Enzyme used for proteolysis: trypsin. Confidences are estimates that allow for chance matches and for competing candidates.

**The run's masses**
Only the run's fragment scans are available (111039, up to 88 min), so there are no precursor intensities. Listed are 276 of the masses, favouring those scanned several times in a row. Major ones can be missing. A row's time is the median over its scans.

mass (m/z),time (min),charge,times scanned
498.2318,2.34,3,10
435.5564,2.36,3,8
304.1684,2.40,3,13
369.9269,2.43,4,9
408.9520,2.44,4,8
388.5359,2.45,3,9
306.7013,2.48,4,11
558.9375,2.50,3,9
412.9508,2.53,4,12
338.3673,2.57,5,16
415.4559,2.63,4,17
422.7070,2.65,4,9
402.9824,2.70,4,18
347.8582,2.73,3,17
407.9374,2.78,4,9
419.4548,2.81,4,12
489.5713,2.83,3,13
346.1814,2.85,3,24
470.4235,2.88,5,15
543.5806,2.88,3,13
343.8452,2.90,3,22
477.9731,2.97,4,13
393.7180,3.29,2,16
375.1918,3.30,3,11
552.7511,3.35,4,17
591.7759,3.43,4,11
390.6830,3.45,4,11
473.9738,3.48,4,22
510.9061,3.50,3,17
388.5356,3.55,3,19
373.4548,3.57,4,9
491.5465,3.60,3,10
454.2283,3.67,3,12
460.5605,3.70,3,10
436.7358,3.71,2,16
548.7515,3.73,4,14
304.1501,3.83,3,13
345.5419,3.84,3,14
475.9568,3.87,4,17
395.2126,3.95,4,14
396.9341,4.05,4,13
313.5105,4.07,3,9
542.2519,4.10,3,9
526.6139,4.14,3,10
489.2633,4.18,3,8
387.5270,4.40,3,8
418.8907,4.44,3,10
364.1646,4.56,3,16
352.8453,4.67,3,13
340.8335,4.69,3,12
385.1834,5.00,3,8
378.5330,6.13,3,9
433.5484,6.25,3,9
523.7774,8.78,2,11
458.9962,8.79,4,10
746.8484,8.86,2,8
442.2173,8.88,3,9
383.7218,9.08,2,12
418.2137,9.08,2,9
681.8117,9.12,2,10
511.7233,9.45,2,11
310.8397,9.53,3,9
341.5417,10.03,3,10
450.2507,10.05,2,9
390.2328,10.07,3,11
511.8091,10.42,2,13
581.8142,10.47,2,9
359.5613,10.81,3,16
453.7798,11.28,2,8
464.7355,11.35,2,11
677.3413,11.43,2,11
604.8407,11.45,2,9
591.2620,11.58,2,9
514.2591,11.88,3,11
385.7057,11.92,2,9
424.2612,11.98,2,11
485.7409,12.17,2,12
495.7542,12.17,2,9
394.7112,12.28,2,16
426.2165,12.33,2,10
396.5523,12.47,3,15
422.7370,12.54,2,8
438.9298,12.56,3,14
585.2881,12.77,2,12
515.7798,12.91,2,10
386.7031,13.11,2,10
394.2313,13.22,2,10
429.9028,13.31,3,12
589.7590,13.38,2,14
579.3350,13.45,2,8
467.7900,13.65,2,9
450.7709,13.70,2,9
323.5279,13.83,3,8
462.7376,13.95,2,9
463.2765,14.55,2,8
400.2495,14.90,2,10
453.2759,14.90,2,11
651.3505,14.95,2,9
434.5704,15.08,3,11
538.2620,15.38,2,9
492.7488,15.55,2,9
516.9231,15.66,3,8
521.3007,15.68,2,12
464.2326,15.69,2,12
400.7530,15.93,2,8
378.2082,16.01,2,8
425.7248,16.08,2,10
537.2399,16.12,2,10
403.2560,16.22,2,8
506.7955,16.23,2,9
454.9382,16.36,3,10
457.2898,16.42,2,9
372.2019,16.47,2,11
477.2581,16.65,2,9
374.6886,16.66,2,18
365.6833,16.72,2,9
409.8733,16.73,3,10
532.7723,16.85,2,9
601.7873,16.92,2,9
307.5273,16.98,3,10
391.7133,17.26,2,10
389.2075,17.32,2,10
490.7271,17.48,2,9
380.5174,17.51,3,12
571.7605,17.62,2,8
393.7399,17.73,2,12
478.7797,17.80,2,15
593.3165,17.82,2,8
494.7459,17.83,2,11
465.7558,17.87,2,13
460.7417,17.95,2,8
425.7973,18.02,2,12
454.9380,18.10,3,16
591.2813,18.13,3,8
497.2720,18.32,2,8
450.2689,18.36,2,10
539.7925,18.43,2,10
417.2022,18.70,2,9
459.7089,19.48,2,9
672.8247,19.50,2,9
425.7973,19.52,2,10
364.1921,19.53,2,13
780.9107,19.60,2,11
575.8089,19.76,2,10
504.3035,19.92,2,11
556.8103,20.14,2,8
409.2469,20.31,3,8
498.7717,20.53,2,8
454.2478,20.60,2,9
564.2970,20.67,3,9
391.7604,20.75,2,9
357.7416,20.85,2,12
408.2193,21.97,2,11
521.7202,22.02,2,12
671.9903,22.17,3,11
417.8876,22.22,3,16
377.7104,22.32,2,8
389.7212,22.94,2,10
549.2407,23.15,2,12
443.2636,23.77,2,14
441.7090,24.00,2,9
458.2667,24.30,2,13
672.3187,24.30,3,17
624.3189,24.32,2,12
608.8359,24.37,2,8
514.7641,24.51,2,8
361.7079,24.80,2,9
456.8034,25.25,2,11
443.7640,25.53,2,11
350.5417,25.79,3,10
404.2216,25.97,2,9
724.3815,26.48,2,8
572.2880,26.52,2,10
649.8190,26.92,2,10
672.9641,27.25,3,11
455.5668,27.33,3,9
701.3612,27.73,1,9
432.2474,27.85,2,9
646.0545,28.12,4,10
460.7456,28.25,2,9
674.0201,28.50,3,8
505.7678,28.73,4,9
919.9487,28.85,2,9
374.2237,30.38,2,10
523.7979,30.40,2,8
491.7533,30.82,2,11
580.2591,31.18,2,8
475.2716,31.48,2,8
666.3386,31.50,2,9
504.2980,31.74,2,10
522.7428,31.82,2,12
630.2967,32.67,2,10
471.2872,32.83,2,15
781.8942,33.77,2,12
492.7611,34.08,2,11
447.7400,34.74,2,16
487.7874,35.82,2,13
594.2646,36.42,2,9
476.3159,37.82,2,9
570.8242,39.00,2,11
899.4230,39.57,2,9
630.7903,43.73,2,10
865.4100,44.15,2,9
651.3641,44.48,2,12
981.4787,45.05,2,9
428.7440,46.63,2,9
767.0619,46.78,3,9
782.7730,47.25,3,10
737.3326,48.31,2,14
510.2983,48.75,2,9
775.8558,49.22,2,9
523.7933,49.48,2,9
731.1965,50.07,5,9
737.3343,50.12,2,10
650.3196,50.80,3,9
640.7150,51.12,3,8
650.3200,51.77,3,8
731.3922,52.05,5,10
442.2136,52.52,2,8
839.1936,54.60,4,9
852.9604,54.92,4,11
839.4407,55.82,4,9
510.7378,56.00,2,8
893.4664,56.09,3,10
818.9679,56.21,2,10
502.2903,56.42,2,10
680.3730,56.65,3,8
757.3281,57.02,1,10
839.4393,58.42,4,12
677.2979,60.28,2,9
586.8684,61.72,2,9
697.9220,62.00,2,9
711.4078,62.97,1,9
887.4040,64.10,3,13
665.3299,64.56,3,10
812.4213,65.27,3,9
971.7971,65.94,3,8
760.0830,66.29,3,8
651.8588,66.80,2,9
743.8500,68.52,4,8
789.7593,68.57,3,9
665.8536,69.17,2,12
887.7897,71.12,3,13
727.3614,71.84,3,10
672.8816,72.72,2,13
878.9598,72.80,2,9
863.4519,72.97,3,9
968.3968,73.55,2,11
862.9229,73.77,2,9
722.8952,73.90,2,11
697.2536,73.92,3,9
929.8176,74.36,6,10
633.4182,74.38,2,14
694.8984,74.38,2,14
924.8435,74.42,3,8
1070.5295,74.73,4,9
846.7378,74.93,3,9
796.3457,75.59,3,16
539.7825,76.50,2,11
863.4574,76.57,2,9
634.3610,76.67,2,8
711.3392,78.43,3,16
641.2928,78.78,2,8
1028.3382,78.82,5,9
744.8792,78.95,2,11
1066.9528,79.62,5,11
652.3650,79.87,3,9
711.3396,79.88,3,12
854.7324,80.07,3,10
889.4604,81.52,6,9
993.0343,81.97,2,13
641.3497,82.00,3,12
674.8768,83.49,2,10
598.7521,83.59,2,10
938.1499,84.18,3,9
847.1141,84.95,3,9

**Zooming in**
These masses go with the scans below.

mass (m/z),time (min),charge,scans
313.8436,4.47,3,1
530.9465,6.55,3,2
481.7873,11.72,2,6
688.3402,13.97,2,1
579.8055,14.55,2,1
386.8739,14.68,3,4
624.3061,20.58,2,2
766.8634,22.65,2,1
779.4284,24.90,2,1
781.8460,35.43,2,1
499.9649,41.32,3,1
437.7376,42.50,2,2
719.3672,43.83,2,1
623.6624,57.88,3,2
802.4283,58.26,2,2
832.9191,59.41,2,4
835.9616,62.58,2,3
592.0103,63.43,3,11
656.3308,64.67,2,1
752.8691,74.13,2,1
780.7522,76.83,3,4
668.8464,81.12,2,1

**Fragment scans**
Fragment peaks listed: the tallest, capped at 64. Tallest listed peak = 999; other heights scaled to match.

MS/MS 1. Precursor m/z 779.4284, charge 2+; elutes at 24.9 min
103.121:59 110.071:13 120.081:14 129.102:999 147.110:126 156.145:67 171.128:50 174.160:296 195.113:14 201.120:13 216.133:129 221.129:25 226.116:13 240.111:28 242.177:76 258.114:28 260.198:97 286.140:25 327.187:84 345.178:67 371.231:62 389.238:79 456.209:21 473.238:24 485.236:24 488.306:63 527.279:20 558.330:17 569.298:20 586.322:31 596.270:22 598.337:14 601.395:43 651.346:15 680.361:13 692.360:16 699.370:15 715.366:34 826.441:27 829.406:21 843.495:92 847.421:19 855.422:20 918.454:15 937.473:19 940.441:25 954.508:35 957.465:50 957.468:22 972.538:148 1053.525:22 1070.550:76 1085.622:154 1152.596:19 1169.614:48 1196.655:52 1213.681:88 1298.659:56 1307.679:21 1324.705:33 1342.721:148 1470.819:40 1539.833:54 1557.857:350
ID: SKDQLEQQLVELK
Confidence: 99%
What each peak is: 129.102 is y1-H2O; 1557.857 is p; 1342.721 is y11; 216.133 is b2; 260.198 is y2; 389.238 is y3; 1070.550 is b9; 488.306 is y4; 371.231 is y3-H2O; 1298.659 is b11; 957.465 is b8; 1169.614 is b10; 601.395 is y5; 1470.819 is y12; 1324.705 is y11-H2O; 940.441 is b8-NH3; 1053.525 is b9-NH3; 829.406 is b7; 1152.596 is b10-NH3

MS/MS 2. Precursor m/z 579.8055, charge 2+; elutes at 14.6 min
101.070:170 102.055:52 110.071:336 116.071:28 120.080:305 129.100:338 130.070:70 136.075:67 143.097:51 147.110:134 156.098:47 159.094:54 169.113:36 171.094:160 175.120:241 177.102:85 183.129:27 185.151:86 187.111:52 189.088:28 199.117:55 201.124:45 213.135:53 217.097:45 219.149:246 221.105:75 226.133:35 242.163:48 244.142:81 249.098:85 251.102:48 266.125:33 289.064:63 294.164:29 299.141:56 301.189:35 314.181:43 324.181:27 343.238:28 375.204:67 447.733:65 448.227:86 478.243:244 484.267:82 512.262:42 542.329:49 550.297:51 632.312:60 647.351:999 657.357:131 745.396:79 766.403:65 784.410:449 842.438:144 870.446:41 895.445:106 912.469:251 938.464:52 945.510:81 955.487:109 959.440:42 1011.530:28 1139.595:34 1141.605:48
ID: FVQHPFLDR
Confidence: 99%
What each peak is: 647.351 is y5; 784.410 is y6; 110.071 is immonium H; 120.080 is immonium F; 912.469 is y7; 219.149 is a2; 175.120 is y1; 101.070 is immonium Q; 895.445 is y7-NH3; 448.227 is y7-NH3^2+; 484.267 is a4; 375.204 is b3; 766.403 is y6-H2O; 447.733 is y7-H2O^2+; 550.297 is y4; 512.262 is b4; 266.125 is int QH; 1011.530 is y8; 324.181 is y5^2+

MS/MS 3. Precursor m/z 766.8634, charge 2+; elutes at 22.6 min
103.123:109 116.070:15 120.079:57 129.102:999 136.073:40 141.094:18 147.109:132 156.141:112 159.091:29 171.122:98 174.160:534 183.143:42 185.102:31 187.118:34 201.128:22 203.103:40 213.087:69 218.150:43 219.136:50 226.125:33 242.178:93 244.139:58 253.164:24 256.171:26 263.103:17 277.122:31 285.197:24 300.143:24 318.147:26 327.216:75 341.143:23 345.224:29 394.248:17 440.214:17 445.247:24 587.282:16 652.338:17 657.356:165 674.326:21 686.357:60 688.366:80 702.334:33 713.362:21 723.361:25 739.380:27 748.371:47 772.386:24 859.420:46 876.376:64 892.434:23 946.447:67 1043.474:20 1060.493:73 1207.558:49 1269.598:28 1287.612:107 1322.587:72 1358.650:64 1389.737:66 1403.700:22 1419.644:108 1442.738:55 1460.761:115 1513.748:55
ID: LPDFNSSDPNEVAK
Confidence: 99%
What each peak is: 129.102 is y1-H2O; 657.356 is y6; 1419.644 is y13; 1060.493 is y10; 1322.587 is y12; 946.447 is y9; 876.376 is b8; 120.079 is immonium F; 1207.558 is y11; 859.420 is y8; 218.150 is y2; 772.386 is y7; 1043.474 is y10-NH3; 587.282 is b5

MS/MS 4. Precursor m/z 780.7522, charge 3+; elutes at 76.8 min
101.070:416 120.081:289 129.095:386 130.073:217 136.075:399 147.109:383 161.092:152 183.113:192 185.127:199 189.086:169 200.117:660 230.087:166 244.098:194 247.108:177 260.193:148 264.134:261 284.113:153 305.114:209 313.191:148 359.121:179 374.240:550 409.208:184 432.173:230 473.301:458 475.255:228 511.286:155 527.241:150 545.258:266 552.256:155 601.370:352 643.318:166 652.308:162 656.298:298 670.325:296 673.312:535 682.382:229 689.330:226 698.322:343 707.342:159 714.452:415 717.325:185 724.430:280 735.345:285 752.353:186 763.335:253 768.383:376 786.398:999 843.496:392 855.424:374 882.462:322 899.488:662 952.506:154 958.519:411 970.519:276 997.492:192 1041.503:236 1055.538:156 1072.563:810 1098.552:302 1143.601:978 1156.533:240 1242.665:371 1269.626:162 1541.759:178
ID: TSDQLQLLAQVANDELQVNIK
Confidence: 99%
What each peak is: 786.398 is b7; 1143.601 is y10; 1072.563 is y9; 899.488 is b8; 374.240 is y3; 673.312 is b6; 473.301 is y4; 101.070 is immonium Q; 714.452 is y6; 958.519 is y8; 843.496 is y7; 768.383 is b7-H2O; 1242.665 is y11; 601.370 is y5; 882.462 is b8-NH3; 656.298 is b6-NH3; 970.519 is b9; 545.258 is b5; 432.173 is b4; 185.127 is int LA; 359.121 is int NDE; 189.086 is b2; 1055.538 is y9-NH3; 952.506 is b9-H2O; 161.092 is a2; 527.241 is b5-H2O; 260.193 is y2

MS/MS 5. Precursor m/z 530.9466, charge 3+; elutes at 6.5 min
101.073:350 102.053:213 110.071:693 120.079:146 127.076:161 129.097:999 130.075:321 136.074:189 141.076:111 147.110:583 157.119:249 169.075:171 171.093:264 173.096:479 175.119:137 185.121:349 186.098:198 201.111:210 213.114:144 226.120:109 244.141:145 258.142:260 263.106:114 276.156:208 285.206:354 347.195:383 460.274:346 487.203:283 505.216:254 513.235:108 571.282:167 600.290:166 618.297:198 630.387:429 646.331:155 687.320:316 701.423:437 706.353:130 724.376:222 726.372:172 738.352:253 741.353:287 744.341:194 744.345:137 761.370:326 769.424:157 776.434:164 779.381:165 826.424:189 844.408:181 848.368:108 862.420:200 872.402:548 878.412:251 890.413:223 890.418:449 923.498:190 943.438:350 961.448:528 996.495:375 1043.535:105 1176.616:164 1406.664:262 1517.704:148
ID: ETHHISGQAVALAEK
Confidence: 99%
What each peak is: 110.071 is immonium H; 147.110 is y1; 872.402 is b8-H2O; 961.448 is b9; 701.423 is y7; 630.387 is y6; 347.195 is y3; 943.438 is b9-H2O; 460.274 is y4; 687.320 is b6-H2O; 487.203 is b4-H2O; 258.142 is y2-H2O; 505.216 is b4; 890.413 is b8; 276.156 is y2; 862.420 is a8; 618.297 is b5; 744.341 is b7-H2O; 600.290 is b5-H2O

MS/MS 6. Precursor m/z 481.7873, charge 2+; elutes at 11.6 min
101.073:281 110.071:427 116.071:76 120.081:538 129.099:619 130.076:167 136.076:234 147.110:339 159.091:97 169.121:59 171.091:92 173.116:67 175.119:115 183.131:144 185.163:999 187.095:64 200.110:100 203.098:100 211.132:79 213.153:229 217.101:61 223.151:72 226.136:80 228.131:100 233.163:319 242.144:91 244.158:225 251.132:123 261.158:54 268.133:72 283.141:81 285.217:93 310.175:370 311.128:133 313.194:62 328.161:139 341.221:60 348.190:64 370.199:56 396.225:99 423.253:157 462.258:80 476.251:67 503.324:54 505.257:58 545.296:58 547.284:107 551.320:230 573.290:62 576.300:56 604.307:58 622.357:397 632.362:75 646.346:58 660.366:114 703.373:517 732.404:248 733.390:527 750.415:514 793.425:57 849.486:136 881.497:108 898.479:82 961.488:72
ID: LVQAGAIYK
Confidence: 99%
What each peak is: 185.163 is a2; 733.390 is y7-NH3; 750.415 is y7; 622.357 is y6; 310.175 is y2; 147.110 is y1; 136.076 is immonium Y; 551.320 is y5; 423.253 is y3; 328.161 is int QAGA; 849.486 is y8; 348.190 is int AIY; 341.221 is b3

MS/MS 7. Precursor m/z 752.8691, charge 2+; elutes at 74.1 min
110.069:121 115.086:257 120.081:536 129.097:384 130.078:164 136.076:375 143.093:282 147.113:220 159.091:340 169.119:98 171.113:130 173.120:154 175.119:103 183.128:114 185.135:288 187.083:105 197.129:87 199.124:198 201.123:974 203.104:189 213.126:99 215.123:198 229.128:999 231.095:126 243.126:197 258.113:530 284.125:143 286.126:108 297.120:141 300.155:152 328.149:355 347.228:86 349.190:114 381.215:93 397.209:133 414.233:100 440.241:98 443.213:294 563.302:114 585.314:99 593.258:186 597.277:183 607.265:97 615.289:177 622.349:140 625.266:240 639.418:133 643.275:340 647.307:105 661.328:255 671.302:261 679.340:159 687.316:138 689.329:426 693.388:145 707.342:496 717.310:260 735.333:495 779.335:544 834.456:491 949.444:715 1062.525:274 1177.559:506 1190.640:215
ID: DLVDLGIWDEAMK
Confidence: 99%
What each peak is: 201.123 is a2; 949.444 is y8; 779.335 is y6; 1177.559 is y10; 159.091 is immonium W; 443.213 is b4; 1062.525 is y9; 147.113 is y1; 593.258 is y5; 349.190 is y3

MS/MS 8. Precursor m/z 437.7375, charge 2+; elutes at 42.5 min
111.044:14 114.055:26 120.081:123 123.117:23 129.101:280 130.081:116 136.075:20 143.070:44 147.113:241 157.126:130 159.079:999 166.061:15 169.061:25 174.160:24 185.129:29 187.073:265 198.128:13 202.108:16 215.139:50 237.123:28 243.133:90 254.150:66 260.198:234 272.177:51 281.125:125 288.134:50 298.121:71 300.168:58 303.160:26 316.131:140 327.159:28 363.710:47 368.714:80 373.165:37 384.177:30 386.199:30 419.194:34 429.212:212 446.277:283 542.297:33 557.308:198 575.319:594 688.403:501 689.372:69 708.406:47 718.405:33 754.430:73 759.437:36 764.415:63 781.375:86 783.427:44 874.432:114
ID: DAIEWLK
Confidence: 99%
What each peak is: 159.079 is a2; 575.319 is y4; 688.403 is y5; 446.277 is y3; 129.101 is y1-H2O; 187.073 is b2; 147.113 is y1; 260.198 is y2; 429.212 is int IEW; 557.308 is y4-H2O; 316.131 is int EW; 243.133 is int IE; 298.121 is int EW-H2O; 300.168 is int WL; 272.177 is int WL-CO; 215.139 is int IE-CO; 288.134 is int EW-CO; 759.437 is y6; 542.297 is int IEWL; 185.129 is int AI; 169.061 is b2-H2O

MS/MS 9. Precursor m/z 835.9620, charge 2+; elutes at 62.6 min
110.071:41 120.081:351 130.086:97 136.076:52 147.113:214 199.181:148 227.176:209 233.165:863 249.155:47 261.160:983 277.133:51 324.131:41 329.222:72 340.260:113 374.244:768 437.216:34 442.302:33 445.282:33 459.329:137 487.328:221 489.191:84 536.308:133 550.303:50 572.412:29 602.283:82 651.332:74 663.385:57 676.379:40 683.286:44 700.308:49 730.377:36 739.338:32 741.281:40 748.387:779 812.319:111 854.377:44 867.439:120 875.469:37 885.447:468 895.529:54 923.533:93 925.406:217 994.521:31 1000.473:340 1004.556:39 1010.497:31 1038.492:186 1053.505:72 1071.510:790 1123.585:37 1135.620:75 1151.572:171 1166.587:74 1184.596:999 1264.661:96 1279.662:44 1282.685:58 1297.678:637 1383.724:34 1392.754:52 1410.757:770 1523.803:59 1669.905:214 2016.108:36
ID: FILLLADHPDFELK
Confidence: 99%
What each peak is: 1184.596 is y10; 261.160 is b2; 233.165 is a2; 1071.510 is y9; 748.387 is y6; 1410.757 is y12; 374.244 is b3; 1297.678 is y11; 885.447 is y7; 120.081 is immonium F; 1000.473 is y8; 487.328 is b4; 147.113 is y1; 227.176 is int IL; 199.181 is int IL-CO; 536.308 is y4; 867.439 is y7-H2O; 340.260 is int ILL; 130.086 is y1-NH3; 1264.661 is b11-H2O; 923.533 is b8; 602.283 is int PDFEL; 1135.620 is b10; 1166.587 is y10-H2O; 651.332 is y5; 1053.505 is y9-H2O; 1282.685 is b11; 1392.754 is y12-H2O; 1279.662 is y11-H2O; 324.131 is int ADH; 110.071 is immonium H; 730.377 is y6-H2O; 437.216 is int LADH

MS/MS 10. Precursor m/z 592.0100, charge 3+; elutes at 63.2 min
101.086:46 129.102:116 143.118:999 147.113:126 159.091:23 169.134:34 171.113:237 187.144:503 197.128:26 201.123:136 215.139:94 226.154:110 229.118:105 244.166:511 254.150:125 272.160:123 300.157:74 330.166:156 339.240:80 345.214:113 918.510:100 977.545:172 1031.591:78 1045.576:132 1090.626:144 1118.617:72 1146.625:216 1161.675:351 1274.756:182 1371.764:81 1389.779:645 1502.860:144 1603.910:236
ID: GITIDIALWK[Trimethyl]FETPK
Confidence: 85%
What each peak is: 143.118 is a2; 1389.779 is y11; 244.166 is y2; 187.144 is int IT-CO; 1161.675 is y9; 171.113 is b2; 1603.910 is y13; 1274.756 is y10; 977.545 is y7; 330.166 is int TID; 1090.626 is y8; 1502.860 is y12; 147.113 is y1; 254.150 is b3-H2O; 272.160 is b3; 129.102 is y1-H2O; 345.214 is y3; 226.154 is y2-H2O; 229.118 is y4-NH3^2+; 215.139 is int IT; 1371.764 is y11-H2O; 300.157 is int DIA; 197.128 is int IT-H2O; 159.091 is immonium W

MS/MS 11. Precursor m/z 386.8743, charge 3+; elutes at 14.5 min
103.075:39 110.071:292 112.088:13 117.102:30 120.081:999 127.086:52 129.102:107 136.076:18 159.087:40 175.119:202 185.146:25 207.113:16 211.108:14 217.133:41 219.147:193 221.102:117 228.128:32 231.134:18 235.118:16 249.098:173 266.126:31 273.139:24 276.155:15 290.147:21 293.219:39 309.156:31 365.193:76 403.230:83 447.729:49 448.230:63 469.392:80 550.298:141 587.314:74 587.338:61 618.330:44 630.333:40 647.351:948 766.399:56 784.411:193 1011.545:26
Same neutral mass as scan 2, at another charge and at about the same time. The peaks in common include scan 2's y1, y4, y5, y6 and y8.
ID: FVQHPFLDR
Confidence: 99%
What each peak is: 120.081 is immonium F; 647.351 is y5; 110.071 is immonium H; 175.119 is y1; 784.411 is y6; 219.147 is a2; 550.298 is y4; 403.230 is y3; 365.193 is int VQH; 448.230 is y7-NH3^2+; 766.399 is y6-H2O; 447.729 is y7-H2O^2+; 630.333 is y5-NH3; 266.126 is int QH; 1011.545 is y8; 290.147 is y2; 235.118 is int HP; 112.088 is immonium R-NH3

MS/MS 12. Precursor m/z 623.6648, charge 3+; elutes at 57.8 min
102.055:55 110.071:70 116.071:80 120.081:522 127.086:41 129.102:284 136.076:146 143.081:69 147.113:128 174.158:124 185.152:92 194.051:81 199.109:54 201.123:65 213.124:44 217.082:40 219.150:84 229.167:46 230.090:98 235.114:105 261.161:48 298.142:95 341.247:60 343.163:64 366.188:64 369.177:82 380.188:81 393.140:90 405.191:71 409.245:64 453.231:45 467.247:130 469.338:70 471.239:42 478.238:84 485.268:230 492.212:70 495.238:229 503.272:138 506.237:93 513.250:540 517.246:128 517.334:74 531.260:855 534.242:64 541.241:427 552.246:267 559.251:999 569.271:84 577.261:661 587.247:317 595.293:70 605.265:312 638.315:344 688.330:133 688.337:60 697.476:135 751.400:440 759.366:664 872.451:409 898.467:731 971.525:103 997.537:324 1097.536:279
ID: FKDPEAAIVFINDYVK
Confidence: 99%
What each peak is: 898.467 is y7; 759.366 is b7; 120.081 is immonium F; 751.400 is y6; 872.451 is b8; 638.315 is y5; 997.537 is y8; 129.102 is y1-H2O; 136.076 is immonium Y; 688.330 is b6; 147.113 is y1; 971.525 is b9; 298.142 is int PEA; 393.140 is int NDY; 369.177 is int PEAA; 380.188 is b7^2+; 492.212 is int NDYV; 343.163 is int IND; 409.245 is y3; 102.055 is immonium E

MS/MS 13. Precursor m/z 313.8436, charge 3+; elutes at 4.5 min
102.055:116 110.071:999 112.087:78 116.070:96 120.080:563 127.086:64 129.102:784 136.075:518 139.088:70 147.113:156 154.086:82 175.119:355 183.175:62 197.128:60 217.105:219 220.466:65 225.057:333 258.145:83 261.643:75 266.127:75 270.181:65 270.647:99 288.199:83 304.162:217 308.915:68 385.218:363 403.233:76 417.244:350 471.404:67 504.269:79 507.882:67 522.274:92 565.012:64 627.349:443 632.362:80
ID: RLDHLER at M+1
Confidence: 95%
What each peak is: 110.071 is immonium H; 385.218 is b3; 175.119 is y1; 417.244 is y3; 304.162 is y2; 102.055 is immonium E; 522.274 is b4; 504.269 is b4-H2O; 112.087 is immonium R-NH3; 261.643 is b4^2+; 127.086 is b2-NH3^2+

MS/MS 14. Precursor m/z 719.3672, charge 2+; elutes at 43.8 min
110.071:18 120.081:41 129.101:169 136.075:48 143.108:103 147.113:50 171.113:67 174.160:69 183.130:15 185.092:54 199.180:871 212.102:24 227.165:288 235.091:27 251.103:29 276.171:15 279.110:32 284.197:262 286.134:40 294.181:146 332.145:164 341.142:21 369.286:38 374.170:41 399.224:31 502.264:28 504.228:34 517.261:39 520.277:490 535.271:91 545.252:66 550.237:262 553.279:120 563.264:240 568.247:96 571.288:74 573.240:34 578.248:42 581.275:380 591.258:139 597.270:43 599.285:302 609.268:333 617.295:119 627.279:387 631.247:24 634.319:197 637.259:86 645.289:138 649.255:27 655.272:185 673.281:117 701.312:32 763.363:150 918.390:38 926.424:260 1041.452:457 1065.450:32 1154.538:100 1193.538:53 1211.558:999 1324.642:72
ID: IIGLDYENPEFK
Confidence: 99%
What each peak is: 1211.558 is y10; 199.180 is a2; 520.277 is y4; 1041.452 is y8; 284.197 is b3; 926.424 is y7; 634.319 is y5; 129.101 is y1-H2O; 763.363 is y6; 294.181 is y2; 617.295 is y5-NH3; 1154.538 is y9; 1324.642 is y11; 171.113 is int IG; 1193.538 is y10-H2O; 147.113 is y1; 136.075 is immonium Y; 120.081 is immonium F; 374.170 is int PEF; 399.224 is int IGLD; 502.264 is y4-H2O; 212.102 is int NP; 276.171 is y2-H2O

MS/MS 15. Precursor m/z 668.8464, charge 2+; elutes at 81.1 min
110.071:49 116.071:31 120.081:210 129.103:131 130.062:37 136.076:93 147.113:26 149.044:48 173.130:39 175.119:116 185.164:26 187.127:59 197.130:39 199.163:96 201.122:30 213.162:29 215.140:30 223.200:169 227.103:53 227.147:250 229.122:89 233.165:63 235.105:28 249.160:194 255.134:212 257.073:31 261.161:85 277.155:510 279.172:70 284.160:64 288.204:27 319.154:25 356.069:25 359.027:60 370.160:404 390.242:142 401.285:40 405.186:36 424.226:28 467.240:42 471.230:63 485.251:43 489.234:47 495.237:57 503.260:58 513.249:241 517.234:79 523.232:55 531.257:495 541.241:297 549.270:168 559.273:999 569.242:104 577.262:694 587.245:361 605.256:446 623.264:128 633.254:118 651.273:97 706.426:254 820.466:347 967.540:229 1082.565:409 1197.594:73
ID: [Delta:H(2)C(2)]-IDDFNFGTLLR
Confidence: 85%
What each peak is: 1082.565 is y9; 370.160 is b3; 820.466 is y7; 706.426 is y6; 967.540 is y8; 255.134 is b2; 120.081 is immonium F; 175.119 is y1; 517.234 is b4; 1197.594 is y10; 489.234 is a4; 401.285 is y3; 288.204 is y2

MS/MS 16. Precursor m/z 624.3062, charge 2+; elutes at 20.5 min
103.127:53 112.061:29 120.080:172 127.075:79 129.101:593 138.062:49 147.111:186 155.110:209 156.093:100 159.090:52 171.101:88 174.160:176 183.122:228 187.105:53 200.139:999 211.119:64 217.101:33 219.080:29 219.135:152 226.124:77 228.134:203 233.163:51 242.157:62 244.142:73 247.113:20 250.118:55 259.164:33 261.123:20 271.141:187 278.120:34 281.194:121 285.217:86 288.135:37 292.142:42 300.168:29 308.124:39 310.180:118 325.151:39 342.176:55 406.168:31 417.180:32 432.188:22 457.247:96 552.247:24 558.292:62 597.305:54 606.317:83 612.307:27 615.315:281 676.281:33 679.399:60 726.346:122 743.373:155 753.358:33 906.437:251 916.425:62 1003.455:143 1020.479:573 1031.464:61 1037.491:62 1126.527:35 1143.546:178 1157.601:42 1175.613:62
ID: NINYQGTFYK
Confidence: 99%
What each peak is: 200.139 is a2; 129.101 is y1-H2O; 1020.479 is y8; 615.315 is y5; 906.437 is y7; 228.134 is b2; 147.111 is y1; 120.080 is immonium F; 743.373 is y6; 1003.455 is y8-NH3; 726.346 is y6-NH3; 310.180 is y2; 457.247 is y3; 558.292 is y4; 342.176 is b3; 597.305 is y5-H2O; 325.151 is b3-NH3

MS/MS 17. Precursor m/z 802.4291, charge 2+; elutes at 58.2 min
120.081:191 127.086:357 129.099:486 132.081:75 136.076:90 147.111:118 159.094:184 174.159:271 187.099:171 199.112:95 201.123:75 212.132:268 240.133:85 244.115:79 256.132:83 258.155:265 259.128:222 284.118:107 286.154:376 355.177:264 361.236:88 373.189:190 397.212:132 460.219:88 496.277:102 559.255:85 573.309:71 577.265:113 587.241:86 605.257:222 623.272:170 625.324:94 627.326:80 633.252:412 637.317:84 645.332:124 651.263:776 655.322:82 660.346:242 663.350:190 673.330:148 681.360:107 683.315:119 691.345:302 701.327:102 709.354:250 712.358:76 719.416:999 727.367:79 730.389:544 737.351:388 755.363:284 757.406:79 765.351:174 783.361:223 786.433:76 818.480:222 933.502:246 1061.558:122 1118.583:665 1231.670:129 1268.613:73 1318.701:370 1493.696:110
ID: VWSIGQDVPNFTLK
Confidence: 99%
What each peak is: 719.416 is y6; 1118.583 is y10; 286.154 is b2; 1318.701 is y12; 355.177 is b3-H2O; 933.502 is y8; 818.480 is y7; 120.081 is immonium F; 373.189 is b3; 159.094 is immonium W; 1231.670 is y11; 1061.558 is y9; 147.111 is y1; 460.219 is int PNFT

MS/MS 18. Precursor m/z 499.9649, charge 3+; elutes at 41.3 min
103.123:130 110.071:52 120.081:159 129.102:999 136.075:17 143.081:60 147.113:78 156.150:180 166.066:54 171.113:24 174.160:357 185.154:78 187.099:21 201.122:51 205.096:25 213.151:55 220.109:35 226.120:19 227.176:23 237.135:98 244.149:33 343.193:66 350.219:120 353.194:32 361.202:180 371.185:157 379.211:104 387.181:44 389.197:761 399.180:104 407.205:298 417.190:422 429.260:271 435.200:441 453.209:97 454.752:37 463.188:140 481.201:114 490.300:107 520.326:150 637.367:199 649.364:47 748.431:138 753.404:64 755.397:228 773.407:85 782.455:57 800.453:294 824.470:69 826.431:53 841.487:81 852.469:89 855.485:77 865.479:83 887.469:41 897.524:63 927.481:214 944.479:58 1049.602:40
ID: VHLVAIDIFTNKK
Confidence: 90%
What each peak is: 129.102 is y1-H2O; 637.367 is y5; 120.081 is immonium F; 520.326 is b5; 748.431 is b7; 350.219 is b3; 490.300 is y4; 237.135 is b2; 865.479 is y7; 147.113 is y1; 110.071 is immonium H; 1049.602 is y9

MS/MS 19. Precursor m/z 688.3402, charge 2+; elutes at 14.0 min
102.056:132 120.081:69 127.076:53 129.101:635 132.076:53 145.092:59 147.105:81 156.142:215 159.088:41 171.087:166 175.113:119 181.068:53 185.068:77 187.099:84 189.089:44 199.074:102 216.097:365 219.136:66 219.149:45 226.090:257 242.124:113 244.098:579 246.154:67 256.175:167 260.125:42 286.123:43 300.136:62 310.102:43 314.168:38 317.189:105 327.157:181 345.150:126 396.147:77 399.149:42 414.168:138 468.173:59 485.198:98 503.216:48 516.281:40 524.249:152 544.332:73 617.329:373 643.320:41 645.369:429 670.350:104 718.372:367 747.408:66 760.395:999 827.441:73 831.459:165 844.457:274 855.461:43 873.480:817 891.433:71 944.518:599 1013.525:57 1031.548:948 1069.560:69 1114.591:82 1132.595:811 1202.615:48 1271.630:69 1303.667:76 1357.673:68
ID: NETSAIDTNIAAR
Confidence: 90%
What each peak is: 760.395 is y7; 1031.548 is y10; 873.480 is y8; 1132.595 is y11; 944.518 is y9; 645.369 is y6; 216.097 is a2; 102.056 is immonium E; 485.198 is b5-H2O; 1114.591 is y11-H2O; 246.154 is y2; 855.461 is y8-H2O; 260.125 is int TSA; 516.281 is y10^2+

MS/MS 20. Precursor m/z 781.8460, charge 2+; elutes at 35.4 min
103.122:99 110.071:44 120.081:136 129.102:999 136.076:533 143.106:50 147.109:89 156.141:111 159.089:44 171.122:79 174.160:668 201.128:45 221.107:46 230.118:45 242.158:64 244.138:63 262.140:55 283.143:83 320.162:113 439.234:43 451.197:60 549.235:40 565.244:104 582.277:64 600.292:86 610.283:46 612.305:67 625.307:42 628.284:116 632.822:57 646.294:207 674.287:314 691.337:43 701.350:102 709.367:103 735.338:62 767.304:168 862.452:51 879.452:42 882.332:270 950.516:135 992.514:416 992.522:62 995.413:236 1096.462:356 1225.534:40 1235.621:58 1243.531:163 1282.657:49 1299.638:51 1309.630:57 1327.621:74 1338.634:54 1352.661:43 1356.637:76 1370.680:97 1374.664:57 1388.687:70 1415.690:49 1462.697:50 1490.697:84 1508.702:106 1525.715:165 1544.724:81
ID: VGYFTLDSDSTDDK
Confidence: 99%
What each peak is: 129.102 is a2; 136.076 is immonium Y; 1096.462 is y10; 882.332 is y8; 995.413 is y9; 767.304 is y7; 1243.531 is y11; 120.081 is immonium F; 320.162 is b3; 565.244 is y5; 262.140 is y2

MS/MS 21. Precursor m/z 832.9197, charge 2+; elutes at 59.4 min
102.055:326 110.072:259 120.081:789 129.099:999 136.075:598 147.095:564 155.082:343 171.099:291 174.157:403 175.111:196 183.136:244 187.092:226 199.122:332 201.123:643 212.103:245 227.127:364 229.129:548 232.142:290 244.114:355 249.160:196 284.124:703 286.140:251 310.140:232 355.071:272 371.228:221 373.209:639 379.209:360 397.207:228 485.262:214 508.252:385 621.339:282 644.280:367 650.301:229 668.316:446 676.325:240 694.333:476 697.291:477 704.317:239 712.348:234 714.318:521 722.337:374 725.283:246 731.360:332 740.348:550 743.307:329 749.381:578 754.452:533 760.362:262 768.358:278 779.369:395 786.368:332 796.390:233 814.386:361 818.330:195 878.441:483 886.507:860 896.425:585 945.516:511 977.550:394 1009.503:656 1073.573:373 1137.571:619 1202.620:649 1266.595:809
ID: VAN[Deamidated]LEQLM[Oxidation]QLEFGR
Confidence: 98%
What each peak is: 1266.595 is y10; 120.081 is immonium F; 1009.503 is y8; 1202.620 is y10-CH4SO; 1137.571 is y9; 896.425 is y7; 749.381 is y6; 945.516 is y8-CH4SO; 508.252 is y4; 1073.573 is y9-CH4SO; 379.209 is y3; 102.055 is immonium E; 232.142 is y2; 621.339 is y5; 286.140 is b3

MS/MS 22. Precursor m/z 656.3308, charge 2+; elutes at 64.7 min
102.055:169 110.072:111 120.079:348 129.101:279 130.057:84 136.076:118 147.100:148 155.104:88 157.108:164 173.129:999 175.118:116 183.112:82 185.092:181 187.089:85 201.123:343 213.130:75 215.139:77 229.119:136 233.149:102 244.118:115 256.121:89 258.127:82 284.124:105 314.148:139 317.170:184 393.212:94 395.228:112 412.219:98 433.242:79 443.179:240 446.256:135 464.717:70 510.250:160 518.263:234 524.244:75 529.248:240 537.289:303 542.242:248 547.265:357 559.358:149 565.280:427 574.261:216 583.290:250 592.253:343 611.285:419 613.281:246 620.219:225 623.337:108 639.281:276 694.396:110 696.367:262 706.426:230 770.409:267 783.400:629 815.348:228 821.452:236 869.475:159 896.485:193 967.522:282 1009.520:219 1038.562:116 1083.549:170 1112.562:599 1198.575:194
ID: IDDFN[Deamidated]FGTLLR
Confidence: 85%
What each peak is: 120.079 is immonium F; 201.123 is a2; 821.452 is y7; 706.426 is y6; 1198.575 is y10; 1083.549 is y9; 157.108 is y1-H2O; 559.358 is y5; 229.119 is b2; 175.118 is y1

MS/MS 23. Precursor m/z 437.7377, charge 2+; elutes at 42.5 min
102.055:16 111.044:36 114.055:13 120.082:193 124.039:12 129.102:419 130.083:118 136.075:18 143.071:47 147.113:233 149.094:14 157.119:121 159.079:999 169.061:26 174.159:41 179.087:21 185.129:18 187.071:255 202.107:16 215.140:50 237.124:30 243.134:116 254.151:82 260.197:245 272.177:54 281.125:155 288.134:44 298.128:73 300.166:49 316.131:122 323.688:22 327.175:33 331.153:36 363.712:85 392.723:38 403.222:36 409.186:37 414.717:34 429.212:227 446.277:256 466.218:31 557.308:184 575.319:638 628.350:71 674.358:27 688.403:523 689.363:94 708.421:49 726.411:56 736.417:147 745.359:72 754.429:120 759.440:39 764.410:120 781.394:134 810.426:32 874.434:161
Same precursor as scan 8 and at about the same time. Recurring here: scan 8's b2, y1, y2, y3, y4, y5 and y6.
ID: DAIEWLK
Confidence: 99%
What each peak is: 159.079 is a2; 575.319 is y4; 688.403 is y5; 129.102 is y1-H2O; 446.277 is y3; 187.071 is b2; 260.197 is y2; 147.113 is y1; 429.212 is int IEW; 557.308 is y4-H2O; 316.131 is int EW; 243.134 is int IE; 215.140 is int IE-CO; 288.134 is int EW-CO; 759.440 is y6; 169.061 is b2-H2O; 185.129 is int AI; 102.055 is immonium E

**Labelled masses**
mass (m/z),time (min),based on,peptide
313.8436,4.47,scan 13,RLDHLER at M+1
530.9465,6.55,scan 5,ETHHISGQAVALAEK
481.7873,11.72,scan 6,LVQAGAIYK
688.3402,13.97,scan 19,NETSAIDTNIAAR
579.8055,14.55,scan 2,FVQHPFLDR
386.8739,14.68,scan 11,FVQHPFLDR
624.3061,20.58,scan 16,NINYQGTFYK
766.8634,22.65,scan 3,LPDFNSSDPNEVAK
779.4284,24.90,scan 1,SKDQLEQQLVELK
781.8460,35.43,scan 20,VGYFTLDSDSTDDK
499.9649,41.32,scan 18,VHLVAIDIFTNKK
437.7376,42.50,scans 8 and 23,DAIEWLK
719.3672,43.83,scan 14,IIGLDYENPEFK
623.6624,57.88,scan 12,FKDPEAAIVFINDYVK
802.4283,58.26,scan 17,VWSIGQDVPNFTLK
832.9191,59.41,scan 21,VAN[Deamidated]LEQLM[Oxidation]QLEFGR
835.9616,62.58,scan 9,FILLLADHPDFELK
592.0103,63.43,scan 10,GITIDIALWK[Trimethyl]FETPK
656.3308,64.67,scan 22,IDDFN[Deamidated]FGTLLR
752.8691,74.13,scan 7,DLVDLGIWDEAMK
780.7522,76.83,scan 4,TSDQLQLLAQVANDELQVNIK
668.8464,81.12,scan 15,[Delta:H(2)C(2)]-IDDFNFGTLLR